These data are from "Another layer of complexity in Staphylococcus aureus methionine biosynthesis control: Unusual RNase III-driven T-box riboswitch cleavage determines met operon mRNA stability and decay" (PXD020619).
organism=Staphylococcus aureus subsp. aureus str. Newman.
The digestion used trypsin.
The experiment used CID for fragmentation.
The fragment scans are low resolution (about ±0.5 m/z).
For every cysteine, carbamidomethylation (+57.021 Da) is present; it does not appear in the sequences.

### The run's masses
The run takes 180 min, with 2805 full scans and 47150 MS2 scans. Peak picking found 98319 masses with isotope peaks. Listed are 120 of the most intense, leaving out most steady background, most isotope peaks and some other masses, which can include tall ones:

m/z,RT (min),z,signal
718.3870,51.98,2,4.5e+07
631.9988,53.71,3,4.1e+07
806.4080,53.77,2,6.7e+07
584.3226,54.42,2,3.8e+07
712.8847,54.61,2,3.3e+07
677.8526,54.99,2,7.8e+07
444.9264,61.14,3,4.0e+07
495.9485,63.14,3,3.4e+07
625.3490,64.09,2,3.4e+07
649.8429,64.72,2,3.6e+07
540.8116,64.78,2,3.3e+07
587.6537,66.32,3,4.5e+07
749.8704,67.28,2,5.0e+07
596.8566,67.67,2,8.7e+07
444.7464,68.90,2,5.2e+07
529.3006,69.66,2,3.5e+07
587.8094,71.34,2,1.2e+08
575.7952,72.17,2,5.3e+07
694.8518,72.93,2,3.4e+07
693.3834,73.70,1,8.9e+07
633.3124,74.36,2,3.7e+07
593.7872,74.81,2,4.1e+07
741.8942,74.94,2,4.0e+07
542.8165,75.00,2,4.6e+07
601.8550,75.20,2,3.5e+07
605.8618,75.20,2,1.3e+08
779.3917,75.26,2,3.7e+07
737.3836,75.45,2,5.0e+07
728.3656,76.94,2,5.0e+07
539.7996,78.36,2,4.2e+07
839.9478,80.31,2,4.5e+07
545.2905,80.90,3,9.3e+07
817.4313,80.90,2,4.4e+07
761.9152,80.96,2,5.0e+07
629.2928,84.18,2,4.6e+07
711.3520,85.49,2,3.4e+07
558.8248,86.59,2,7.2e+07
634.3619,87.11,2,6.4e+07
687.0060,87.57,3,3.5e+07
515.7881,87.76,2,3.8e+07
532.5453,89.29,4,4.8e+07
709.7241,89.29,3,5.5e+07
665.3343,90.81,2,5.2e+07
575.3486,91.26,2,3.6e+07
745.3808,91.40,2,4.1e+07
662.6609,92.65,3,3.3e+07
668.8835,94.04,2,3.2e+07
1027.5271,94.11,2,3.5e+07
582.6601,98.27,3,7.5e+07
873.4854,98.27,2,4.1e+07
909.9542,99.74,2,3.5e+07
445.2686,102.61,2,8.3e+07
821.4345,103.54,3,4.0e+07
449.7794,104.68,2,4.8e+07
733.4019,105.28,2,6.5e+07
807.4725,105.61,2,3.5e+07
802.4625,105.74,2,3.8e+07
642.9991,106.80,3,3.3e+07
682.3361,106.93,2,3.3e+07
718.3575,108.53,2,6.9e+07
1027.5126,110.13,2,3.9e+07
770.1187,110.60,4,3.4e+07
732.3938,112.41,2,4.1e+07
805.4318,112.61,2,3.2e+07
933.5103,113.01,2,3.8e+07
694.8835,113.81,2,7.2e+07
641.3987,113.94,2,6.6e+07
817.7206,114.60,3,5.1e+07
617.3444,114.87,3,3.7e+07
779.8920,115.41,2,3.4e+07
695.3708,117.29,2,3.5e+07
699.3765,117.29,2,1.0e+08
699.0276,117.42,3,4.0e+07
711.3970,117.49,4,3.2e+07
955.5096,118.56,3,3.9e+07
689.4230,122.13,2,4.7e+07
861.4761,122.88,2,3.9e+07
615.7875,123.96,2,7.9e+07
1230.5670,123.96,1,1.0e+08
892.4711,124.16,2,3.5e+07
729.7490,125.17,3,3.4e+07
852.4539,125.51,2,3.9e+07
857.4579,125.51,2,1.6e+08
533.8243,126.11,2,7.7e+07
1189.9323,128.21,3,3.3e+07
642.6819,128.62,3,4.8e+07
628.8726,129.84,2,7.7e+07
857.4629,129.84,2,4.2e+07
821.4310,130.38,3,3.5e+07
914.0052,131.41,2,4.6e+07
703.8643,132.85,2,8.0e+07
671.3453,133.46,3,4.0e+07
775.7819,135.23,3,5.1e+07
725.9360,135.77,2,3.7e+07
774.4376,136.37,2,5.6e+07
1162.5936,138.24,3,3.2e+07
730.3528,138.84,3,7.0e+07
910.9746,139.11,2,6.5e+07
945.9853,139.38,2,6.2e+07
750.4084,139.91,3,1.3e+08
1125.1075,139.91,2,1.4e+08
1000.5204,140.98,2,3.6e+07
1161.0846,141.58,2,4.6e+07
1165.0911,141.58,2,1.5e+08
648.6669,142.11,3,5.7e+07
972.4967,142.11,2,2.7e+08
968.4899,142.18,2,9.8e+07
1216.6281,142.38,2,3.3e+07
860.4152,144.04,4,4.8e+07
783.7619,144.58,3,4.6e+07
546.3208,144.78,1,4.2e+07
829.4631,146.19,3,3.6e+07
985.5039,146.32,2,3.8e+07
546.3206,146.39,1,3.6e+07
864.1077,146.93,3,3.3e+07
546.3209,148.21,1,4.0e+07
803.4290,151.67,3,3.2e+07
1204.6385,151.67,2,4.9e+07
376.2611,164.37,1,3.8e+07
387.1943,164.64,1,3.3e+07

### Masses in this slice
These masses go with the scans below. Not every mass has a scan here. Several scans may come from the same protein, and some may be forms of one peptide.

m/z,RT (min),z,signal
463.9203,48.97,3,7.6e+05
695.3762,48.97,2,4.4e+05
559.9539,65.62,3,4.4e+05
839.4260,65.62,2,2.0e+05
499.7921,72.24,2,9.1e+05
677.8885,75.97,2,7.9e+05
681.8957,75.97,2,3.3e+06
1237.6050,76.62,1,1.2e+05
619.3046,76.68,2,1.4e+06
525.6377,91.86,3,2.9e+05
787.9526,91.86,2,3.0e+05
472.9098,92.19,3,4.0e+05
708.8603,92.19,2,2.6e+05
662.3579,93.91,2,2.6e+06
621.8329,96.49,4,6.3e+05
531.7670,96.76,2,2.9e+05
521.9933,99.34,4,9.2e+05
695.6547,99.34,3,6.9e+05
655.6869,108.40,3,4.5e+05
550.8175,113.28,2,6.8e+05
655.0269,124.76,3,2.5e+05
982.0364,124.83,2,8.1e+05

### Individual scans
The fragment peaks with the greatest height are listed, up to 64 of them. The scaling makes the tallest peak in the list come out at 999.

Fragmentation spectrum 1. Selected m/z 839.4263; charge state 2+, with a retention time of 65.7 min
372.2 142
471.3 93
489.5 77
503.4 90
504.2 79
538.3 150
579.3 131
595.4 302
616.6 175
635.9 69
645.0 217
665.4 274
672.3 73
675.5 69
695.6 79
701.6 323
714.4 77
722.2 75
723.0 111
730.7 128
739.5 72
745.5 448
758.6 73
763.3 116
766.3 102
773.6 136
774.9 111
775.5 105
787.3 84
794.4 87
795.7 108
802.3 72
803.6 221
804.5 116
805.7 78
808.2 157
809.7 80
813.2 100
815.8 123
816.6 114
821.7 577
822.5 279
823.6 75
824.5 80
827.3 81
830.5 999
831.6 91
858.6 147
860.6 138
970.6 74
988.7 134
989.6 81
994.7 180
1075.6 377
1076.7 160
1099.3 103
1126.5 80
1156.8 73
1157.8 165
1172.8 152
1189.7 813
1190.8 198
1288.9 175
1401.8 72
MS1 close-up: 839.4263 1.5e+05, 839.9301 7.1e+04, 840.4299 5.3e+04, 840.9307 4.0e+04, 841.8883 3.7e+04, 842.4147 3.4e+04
Interpreted peaks:
- prec-H2O^2+, 830.5
- y10, 1189.7
- y6, 745.5
- y9, 1075.6
- y12^2+, 701.6
- y10^2+, 595.4
- y11^2+, 645.0
- y10 isotope, 1190.8
- y5, 616.6
- y11, 1288.9
- y9 isotope, 1076.7
- y9^2+, 538.3
- b3-H2O, 372.2
- y7, 860.6
- y8, 988.7
- b4-H2O, 471.3
- y8 isotope, 989.6
- b4, 489.5
- y8-H2O, 970.6
- y12, 1401.8
- y11-H2O^2+, 635.9
Call: EFLVNSQDEEIAKR
Posterior probability: 0.99

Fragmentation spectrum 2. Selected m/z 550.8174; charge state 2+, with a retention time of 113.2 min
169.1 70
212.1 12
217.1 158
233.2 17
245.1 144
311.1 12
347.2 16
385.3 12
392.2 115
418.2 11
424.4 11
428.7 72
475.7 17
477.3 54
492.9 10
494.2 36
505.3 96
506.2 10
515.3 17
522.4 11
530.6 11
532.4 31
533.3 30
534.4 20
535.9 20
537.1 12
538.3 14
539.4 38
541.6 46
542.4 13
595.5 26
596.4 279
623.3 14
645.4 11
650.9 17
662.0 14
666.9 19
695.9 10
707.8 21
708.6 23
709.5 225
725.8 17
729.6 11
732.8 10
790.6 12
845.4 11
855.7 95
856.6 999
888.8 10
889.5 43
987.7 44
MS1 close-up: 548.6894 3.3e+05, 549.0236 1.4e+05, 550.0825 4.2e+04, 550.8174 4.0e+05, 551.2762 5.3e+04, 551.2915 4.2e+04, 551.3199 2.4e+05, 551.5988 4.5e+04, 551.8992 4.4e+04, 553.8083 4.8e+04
Interpreted peaks:
- y8, 856.6
- y6, 596.4
- y7, 709.5
- a2, 217.1
- b2, 245.1
- b3, 392.2
- b4, 505.3
- y8^2+, 428.7
- a4, 477.3
- y9, 987.7
- b8, 889.5
- y5, 539.4
- y9^2+, 494.2
- b4 isotope, 506.2
Call: IMFIGDIVGK(+8)
Posterior probability: 0.99

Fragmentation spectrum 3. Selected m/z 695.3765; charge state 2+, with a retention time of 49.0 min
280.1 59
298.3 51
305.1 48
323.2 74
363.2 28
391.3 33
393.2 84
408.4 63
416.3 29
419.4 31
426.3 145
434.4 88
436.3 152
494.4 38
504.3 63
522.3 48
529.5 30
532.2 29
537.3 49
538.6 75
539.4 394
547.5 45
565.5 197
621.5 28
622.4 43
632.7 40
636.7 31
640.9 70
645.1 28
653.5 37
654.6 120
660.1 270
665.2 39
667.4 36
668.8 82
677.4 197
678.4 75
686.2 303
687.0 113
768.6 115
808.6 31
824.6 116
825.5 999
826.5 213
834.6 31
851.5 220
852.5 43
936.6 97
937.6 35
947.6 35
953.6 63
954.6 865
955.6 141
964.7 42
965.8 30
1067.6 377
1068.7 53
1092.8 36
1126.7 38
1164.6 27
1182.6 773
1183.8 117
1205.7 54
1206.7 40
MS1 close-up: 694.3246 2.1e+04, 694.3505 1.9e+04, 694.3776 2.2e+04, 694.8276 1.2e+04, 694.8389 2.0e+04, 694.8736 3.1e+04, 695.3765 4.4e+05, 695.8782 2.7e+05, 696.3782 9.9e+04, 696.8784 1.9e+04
Interpreted peaks:
- y7, 825.5
- y8, 954.6
- y10, 1182.6
- y4, 539.4
- y9, 1067.6
- prec-H2O^2+, 686.2
- y11^2+, 660.1
- b8, 851.5
- y7 isotope, 826.5
- b5, 565.5
- b4, 436.3
- y3, 426.3
- y8 isotope, 955.6
- y5, 654.6
- y10 isotope, 1183.8
- y6, 768.6
- y8-H2O or a9, 936.6
- b3, 323.2
- b11, 1205.7
- y9 isotope, 1068.7
- y2, 298.3
- a5, 537.3
- y4-NH3, 522.3
- b3-H2O, 305.1
- b8 isotope, 852.5
- b6, 622.4
- b11 isotope, 1206.7
- b9-NH3, 947.6
- b4-NH3, 419.4
- y10-H2O, 1164.6
Call: AK(+8)DIEGNDIQLR(+10)
Posterior probability: 0.99

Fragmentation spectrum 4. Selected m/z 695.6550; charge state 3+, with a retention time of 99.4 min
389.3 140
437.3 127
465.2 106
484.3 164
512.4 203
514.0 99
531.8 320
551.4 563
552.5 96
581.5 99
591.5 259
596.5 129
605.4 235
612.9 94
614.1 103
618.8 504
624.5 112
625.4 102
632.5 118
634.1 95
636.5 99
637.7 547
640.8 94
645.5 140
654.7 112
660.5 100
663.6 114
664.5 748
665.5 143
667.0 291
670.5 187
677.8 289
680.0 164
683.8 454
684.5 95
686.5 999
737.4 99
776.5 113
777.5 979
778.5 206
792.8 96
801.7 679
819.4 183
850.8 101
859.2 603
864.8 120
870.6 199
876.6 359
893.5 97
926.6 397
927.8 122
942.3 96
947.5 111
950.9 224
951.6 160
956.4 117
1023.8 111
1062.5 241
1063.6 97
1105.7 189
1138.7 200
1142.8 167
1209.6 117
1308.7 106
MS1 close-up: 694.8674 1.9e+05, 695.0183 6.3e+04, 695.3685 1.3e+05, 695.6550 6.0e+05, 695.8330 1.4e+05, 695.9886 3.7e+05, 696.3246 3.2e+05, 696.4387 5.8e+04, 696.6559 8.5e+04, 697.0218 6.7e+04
Interpreted peaks:
- y6, 777.5
- y5, 664.5
- y13^2+, 801.7
- y14^2+, 859.2
- y4, 551.4
- y16^3+, 637.7
- y15^3+, 618.8
- y7, 876.6
- b10^2+, 531.8
- b10, 1062.5
- b11^2+, 605.4
- b17^2+, 950.9
- y6 isotope, 778.5
- y8^2+, 512.4
- y9, 1138.7
- b8, 819.4
- b5, 484.3
- y5 isotope, 665.5
- y6^2+, 389.3
- y3, 437.3
- b11, 1209.6
- b9, 947.5
- y8, 1023.8
- b12, 1308.7
- b10 isotope, 1063.6
- b16^2+, 893.5
- y4 isotope, 552.5
- y10^2+, 634.1
Call: SSGHDGFMQDFVLLNHDR(+10)
Posterior probability: 0.99

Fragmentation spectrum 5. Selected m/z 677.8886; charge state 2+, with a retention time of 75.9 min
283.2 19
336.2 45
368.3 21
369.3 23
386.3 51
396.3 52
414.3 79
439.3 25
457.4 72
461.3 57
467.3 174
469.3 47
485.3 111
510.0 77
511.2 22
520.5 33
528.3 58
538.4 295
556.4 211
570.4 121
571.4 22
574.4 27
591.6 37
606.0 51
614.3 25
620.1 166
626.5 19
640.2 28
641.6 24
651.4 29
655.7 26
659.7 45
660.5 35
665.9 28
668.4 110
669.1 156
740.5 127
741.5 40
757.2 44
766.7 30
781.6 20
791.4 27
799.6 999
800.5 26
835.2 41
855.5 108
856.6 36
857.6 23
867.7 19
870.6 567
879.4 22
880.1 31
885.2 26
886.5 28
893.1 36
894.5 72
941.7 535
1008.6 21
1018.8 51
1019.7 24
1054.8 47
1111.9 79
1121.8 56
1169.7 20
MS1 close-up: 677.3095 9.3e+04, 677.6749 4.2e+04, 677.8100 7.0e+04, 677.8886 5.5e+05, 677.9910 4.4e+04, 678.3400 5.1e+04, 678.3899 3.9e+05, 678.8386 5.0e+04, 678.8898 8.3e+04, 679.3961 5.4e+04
Interpreted peaks:
- y7, 799.6
- y8, 870.6
- y9, 941.7
- b7-H2O, 538.4
- b6-H2O, 467.3
- prec-H2O^2+, 669.1
- b6, 485.3
- y11, 1111.9
- b5, 414.3
- a6, 457.4
- b10, 894.5
- y4, 461.3
- b12, 1121.8
- b5-H2O, 396.3
- a5, 386.3
- y12^2+, 606.0
- y10, 1054.8
- y5, 574.4
- y7 isotope, 800.5
- b11, 1008.6
- b4-H2O, 283.2
Call: SGVGLAAPQINISK
Posterior probability: 0.99

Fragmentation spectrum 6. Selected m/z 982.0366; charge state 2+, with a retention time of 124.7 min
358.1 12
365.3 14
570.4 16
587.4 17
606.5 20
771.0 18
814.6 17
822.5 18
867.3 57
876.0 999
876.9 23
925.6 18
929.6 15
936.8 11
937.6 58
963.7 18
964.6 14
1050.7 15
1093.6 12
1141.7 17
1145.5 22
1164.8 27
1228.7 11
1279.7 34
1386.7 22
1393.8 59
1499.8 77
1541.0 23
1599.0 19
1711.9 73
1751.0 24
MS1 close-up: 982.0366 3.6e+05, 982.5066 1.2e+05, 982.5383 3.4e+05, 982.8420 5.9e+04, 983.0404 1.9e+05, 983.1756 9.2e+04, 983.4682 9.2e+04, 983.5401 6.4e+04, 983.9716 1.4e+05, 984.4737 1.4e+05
Interpreted peaks:
- y15^2+, 876.0
- b15, 1711.9
- y12, 1393.8
- y8, 937.6
- y15-H2O^2+, 867.3
- y11, 1279.7
- y10, 1164.8
- y15, 1751.0
- y13, 1541.0
- y5, 606.5
- b14, 1599.0
- b10, 1141.7
Call: IVPLFNDNIDTDQIIPK(+8)
Posterior probability: 0.99

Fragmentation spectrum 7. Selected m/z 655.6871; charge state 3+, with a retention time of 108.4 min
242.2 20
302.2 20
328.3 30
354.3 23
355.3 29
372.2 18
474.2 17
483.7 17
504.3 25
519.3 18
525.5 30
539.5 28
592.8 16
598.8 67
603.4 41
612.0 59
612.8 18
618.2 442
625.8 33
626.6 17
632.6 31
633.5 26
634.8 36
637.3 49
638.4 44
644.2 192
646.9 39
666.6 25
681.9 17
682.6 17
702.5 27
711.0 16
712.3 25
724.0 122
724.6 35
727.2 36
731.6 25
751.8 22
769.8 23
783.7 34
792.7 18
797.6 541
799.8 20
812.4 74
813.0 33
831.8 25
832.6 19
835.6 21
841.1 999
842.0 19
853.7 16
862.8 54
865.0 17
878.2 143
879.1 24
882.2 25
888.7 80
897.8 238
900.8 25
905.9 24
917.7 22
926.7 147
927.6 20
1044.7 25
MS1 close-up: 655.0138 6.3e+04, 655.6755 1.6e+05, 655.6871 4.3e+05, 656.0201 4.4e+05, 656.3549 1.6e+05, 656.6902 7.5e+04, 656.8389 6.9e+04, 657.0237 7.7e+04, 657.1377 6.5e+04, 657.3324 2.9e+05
Interpreted peaks:
- y17^3+, 618.2
- y17^2+, 926.7
- y16^2+, 878.2
- y8, 888.7
- y15^2+, 812.4
- b6-H2O, 637.3
- y5, 603.4
- b12^2+, 632.6
- b10^2+, 539.5
- y6, 702.5
- y13^2+, 712.3
- y4, 504.3
- b14^2+, 731.6
- y10, 1044.7
- b17^2+, 905.9
Call: LPMSLIHEGVGEVVFDSK(+8)
Posterior probability: 0.90

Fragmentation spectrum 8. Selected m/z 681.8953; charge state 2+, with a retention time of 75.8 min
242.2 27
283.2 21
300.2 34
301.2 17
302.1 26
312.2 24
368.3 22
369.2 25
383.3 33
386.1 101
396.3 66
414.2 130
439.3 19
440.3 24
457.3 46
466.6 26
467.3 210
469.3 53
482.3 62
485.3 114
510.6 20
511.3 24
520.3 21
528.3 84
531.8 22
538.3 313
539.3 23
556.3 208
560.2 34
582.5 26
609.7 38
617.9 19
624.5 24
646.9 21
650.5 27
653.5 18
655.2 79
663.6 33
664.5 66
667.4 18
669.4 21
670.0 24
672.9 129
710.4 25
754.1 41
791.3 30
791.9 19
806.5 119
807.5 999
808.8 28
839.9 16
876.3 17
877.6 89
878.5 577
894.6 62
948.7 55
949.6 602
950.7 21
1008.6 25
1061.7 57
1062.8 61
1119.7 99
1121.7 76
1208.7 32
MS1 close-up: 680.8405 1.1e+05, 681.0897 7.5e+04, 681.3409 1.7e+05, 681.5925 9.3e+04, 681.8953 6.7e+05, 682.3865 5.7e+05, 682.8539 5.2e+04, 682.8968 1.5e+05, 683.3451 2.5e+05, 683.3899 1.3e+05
Compared with scan 5, the neutral mass is about 8.01 Da heavier. Shared peaks include that scan's b5, b6, b10, b11 and b12. Moved by the same mass: that scan's y4 to 469.3, y5 to 582.5, y7 to 807.5, y8 to 878.5, y9 to 949.6.
Interpreted peaks:
- y7, 807.5
- y9, 949.6
- y8, 878.5
- b7-H2O, 538.3
- b6-H2O, 467.3
- b7, 556.3
- b5, 414.2
- prec-H2O^2+, 672.9
- b6, 485.3
- a5, 386.1
- y11, 1119.7
- b10-NH3, 877.6
- a7, 528.3
- b12, 1121.7
- b5-H2O, 396.3
- b10, 894.6
- y10, 1062.8
- y4, 469.3
- a6, 457.3
- b13, 1208.7
- y2, 242.2
- y5, 582.5
- y6, 710.4
- b11, 1008.6
- b7-H2O isotope, 539.3
- y10^2+, 531.8
- b4-H2O, 283.2
- y9 isotope, 950.7
- b8, 653.5
Call: SGVGLAAPQINISK(+8)
Posterior probability: 0.99

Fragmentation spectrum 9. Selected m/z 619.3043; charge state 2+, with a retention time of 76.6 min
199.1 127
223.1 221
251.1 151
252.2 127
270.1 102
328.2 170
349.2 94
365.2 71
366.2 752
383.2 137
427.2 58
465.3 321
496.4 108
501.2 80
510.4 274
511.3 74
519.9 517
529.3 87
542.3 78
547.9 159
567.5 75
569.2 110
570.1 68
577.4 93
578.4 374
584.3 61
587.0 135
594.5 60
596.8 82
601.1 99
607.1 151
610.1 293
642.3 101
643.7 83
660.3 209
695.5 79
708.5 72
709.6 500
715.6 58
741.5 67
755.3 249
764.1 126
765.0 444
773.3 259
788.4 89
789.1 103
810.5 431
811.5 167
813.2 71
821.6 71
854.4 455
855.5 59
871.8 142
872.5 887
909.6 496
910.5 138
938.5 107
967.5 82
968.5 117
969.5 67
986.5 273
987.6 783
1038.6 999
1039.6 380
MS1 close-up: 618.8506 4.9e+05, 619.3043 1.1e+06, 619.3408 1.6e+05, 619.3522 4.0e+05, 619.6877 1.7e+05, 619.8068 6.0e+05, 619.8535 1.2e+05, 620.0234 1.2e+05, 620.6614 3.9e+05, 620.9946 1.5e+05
Interpreted peaks:
- y7, 872.5
- y8, 987.6
- b3 or y3, 366.2
- y6, 709.6
- b7-H2O, 854.4
- y5, 578.4
- y4, 465.3
- b8, 986.5
- b6, 773.3
- b6-H2O, 755.3
- a2, 223.1
- b5, 660.3
- b2, 251.1
- y2, 252.2
- b8-H2O, 968.5
- b5-H2O, 642.3
- y3-NH3 or b3-NH3, 349.2
- b4, 529.3
- a4, 501.2
Call: SYDYMLVNPK(+8)
Posterior probability: 0.99

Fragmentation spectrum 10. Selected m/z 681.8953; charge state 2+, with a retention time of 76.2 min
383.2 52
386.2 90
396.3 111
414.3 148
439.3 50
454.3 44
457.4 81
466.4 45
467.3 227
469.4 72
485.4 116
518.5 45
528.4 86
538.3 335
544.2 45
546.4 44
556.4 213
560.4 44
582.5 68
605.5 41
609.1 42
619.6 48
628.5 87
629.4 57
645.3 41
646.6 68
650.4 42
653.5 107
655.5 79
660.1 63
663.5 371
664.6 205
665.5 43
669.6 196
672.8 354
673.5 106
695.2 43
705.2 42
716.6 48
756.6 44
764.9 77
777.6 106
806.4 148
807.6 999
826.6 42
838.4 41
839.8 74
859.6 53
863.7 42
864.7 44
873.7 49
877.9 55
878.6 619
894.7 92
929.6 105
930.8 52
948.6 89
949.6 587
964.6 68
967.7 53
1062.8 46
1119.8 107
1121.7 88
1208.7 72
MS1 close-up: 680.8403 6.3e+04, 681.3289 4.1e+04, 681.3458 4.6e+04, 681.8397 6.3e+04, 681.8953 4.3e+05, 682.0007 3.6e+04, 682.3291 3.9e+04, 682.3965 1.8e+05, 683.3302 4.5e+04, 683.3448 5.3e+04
Same precursor as scan 8 and at about the same time. Recurring here: scan 8's b13, y4, y5, y7, y8, y9, y10 and y11.
Interpreted peaks:
- y7, 807.6
- y8, 878.6
- y9, 949.6
- prec-H2O^2+, 672.8
- b7-H2O, 538.3
- b6-H2O, 467.3
- b7, 556.4
- b5, 414.3
- b6, 485.4
- b5-H2O, 396.3
- b8, 653.5
- y11, 1119.8
- b10, 894.7
- b12, 1121.7
- a7, 528.4
- a6, 457.4
- y4, 469.4
- b13, 1208.7
- y5, 582.5
- y10, 1062.8
- y11^2+, 560.4
Call: SGVGLAAPQINISK(+8)
Posterior probability: 0.99

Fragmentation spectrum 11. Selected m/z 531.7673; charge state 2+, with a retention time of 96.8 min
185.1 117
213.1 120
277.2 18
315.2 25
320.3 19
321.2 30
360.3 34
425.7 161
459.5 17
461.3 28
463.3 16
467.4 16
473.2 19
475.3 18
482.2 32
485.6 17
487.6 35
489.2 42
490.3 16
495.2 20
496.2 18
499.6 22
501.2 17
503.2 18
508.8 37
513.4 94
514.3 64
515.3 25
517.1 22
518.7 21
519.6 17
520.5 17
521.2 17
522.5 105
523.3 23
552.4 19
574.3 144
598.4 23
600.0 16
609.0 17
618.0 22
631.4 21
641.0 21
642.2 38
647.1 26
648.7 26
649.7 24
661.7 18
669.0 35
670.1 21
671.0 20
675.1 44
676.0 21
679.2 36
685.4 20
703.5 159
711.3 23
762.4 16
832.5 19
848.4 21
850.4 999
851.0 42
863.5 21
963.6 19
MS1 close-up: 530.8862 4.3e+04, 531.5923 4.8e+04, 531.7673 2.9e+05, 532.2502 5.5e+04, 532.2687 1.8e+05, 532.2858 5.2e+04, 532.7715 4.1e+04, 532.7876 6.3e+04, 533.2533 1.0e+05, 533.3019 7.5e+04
Interpreted peaks:
- y7, 850.4
- y7^2+, 425.7
- y6, 703.5
- y5, 574.3
- b2, 213.1
- a2, 185.1
- prec-H2O^2+, 522.5
- b4, 489.2
- b3, 360.3
- a4, 461.3
- b4 isotope, 490.3
Call: VIFEN(deam)GHFV
Posterior probability: 0.95

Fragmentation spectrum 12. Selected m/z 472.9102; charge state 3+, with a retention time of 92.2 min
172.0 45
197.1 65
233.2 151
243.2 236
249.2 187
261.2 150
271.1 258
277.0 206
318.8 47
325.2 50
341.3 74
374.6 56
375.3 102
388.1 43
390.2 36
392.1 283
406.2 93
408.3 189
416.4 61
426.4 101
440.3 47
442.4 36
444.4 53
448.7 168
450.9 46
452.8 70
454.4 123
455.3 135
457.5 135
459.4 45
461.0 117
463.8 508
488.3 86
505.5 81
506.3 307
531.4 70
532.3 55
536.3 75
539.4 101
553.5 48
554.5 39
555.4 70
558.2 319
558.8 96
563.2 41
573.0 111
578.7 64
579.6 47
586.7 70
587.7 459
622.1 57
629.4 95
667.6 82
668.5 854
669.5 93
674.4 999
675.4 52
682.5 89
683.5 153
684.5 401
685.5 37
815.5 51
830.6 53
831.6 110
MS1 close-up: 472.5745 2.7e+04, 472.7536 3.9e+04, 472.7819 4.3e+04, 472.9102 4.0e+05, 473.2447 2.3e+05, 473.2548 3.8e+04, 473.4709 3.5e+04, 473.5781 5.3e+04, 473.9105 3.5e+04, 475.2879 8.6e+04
Interpreted peaks:
- b5, 668.5
- y9^2+, 587.7
- y8^2+, 506.3
- b2, 243.2
- b7^2+ or y7^2+, 448.7
- y4^2+ or b4^2+, 261.2
- y6^2+ or y3-NH3, 375.3
- b5 isotope, 669.5
- b3, 406.2
- y5^2+, 318.8
- b3-H2O, 388.1
Call: EIYDFIDEAK(+8)R(+10)
Posterior probability: 0.99

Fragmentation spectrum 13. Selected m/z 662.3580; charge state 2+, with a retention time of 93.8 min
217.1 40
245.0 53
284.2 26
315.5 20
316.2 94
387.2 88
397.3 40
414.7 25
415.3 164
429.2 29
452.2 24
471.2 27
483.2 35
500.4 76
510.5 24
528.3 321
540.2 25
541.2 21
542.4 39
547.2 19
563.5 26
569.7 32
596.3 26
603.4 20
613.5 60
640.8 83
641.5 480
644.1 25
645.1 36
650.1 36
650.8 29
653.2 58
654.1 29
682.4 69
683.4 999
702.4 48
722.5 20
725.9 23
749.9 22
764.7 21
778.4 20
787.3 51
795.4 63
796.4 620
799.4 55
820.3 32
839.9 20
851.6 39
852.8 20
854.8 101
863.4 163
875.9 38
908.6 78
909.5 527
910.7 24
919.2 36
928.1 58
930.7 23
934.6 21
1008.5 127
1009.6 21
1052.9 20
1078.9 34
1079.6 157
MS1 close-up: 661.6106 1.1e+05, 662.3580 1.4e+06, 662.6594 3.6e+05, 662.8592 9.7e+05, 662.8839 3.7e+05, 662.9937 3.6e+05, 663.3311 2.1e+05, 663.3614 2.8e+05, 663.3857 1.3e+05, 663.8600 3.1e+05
Interpreted peaks:
- y7, 683.4
- y8, 796.4
- y9, 909.5
- b6, 641.5
- b5, 528.3
- b4, 415.3
- y11, 1079.6
- y10, 1008.5
- b3, 316.2
- a4, 387.2
- a5, 500.4
- a2, 217.1
- b4-H2O, 397.3
- y5, 471.2
- b5-H2O, 510.5
- y9 isotope, 910.7
- y10 isotope, 1009.6
- y8-H2O, 778.4
Call: MIAVLIPDDGSGK(+8)
Posterior probability: 0.99

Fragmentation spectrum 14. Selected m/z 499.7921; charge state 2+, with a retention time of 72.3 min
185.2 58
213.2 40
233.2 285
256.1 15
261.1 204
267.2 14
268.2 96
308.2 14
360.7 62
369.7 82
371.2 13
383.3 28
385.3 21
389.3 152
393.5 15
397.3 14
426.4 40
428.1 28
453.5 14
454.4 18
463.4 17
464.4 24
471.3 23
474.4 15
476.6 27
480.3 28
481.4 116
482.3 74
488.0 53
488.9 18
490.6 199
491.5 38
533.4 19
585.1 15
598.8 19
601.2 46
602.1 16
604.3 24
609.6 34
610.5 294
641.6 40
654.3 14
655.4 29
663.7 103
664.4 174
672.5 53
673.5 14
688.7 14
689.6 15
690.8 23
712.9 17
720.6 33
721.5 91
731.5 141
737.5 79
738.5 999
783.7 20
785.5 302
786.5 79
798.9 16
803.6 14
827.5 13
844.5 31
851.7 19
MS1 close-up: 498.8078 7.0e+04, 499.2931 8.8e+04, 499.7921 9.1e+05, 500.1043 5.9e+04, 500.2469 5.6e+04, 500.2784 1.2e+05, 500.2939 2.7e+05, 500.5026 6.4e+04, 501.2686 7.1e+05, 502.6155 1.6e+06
Interpreted peaks:
- y6, 738.5
- y5, 610.5
- a2, 233.2
- b2, 261.1
- prec-H2O^2+, 490.6
- b3, 389.3
- b6, 731.5
- y2, 268.2
- y6-NH3, 721.5
- y6^2+, 369.7
- y7^2+, 426.4
- b7, 844.5
- y4-NH3, 480.3
- y3, 383.3
Call: FIQINDIK(+8)
Posterior probability: 0.99

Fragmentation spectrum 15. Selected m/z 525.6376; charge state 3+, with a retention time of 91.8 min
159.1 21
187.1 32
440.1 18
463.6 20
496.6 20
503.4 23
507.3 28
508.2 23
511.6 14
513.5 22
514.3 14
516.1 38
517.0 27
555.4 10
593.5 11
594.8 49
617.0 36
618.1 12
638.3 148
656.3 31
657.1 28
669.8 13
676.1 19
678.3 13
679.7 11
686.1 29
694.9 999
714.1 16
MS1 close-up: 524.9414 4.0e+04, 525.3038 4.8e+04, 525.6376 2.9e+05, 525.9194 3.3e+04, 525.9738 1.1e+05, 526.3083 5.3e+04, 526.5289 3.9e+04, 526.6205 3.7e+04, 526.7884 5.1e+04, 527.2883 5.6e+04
Interpreted peaks:
- y13^2+, 694.9
- y12^2+, 638.3
- y11^2+, 594.8
- b2, 187.1
- a2, 159.1
Call: SVLSGVVIDLDK(+8)EGK(+8)
Posterior probability: 0.90

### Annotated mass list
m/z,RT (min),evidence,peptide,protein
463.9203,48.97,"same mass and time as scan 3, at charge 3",AK(+8)DIEGNDIQLR(+10),def
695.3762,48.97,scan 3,AK(+8)DIEGNDIQLR(+10),def
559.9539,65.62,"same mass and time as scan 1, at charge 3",EFLVNSQDEEIAKR,def
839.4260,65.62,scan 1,EFLVNSQDEEIAKR,def
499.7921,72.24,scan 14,FIQINDIK(+8),Uncharacterized protein (A0A0H3K7U2)
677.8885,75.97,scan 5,SGVGLAAPQINISK,def
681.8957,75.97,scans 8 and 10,SGVGLAAPQINISK(+8),def
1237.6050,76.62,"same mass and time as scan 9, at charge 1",SYDYMLVNPK(+8),def
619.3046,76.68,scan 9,SYDYMLVNPK(+8),def
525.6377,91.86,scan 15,SVLSGVVIDLDK(+8)EGK(+8),Uncharacterized protein (A0A0H3K7U2)
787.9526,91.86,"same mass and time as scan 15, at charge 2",SVLSGVVIDLDK(+8)EGK(+8),Uncharacterized protein (A0A0H3K7U2)
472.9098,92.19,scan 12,EIYDFIDEAK(+8)R(+10),Uncharacterized protein (A0A0H3K7U2)
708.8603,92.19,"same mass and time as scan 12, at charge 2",EIYDFIDEAK(+8)R(+10),Uncharacterized protein (A0A0H3K7U2)
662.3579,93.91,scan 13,MIAVLIPDDGSGK(+8),def
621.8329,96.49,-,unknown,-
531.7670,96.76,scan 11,VIFEN(deam)GHFV,Uncharacterized protein (A0A0H3KAA8)
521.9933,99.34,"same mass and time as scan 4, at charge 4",SSGHDGFMQDFVLLNHDR(+10),tarJ
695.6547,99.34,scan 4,SSGHDGFMQDFVLLNHDR(+10),tarJ
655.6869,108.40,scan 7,LPMSLIHEGVGEVVFDSK(+8),tarJ
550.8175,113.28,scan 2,IMFIGDIVGK(+8),Uncharacterized protein (A0A0H3K7U2)
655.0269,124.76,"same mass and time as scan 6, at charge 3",IVPLFNDNIDTDQIIPK(+8),leuD
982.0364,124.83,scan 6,IVPLFNDNIDTDQIIPK(+8),leuD

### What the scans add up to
- Scans 1, 3, 5, 8, 9, 10 and 13: 5 peptides of Peptide deformylase (def, P68826). These scans cover residues 39-52, 57-70, 72-94 and 132-143 of its 183 residues.
- Scans 2, 12, 14 and 15: 4 peptides of Uncharacterized protein (NWMN_1197, A0A0H3K7U2). These scans cover residues 3-12, 74-84, 102-109 and 233-247 of its 265 residues.
- Scans 4 and 7: 2 peptides of Ribulose-5-phosphate reductase (tarJ, A0A0H3K5U9). These scans cover residues 58-75 and 110-127 of its 341 residues.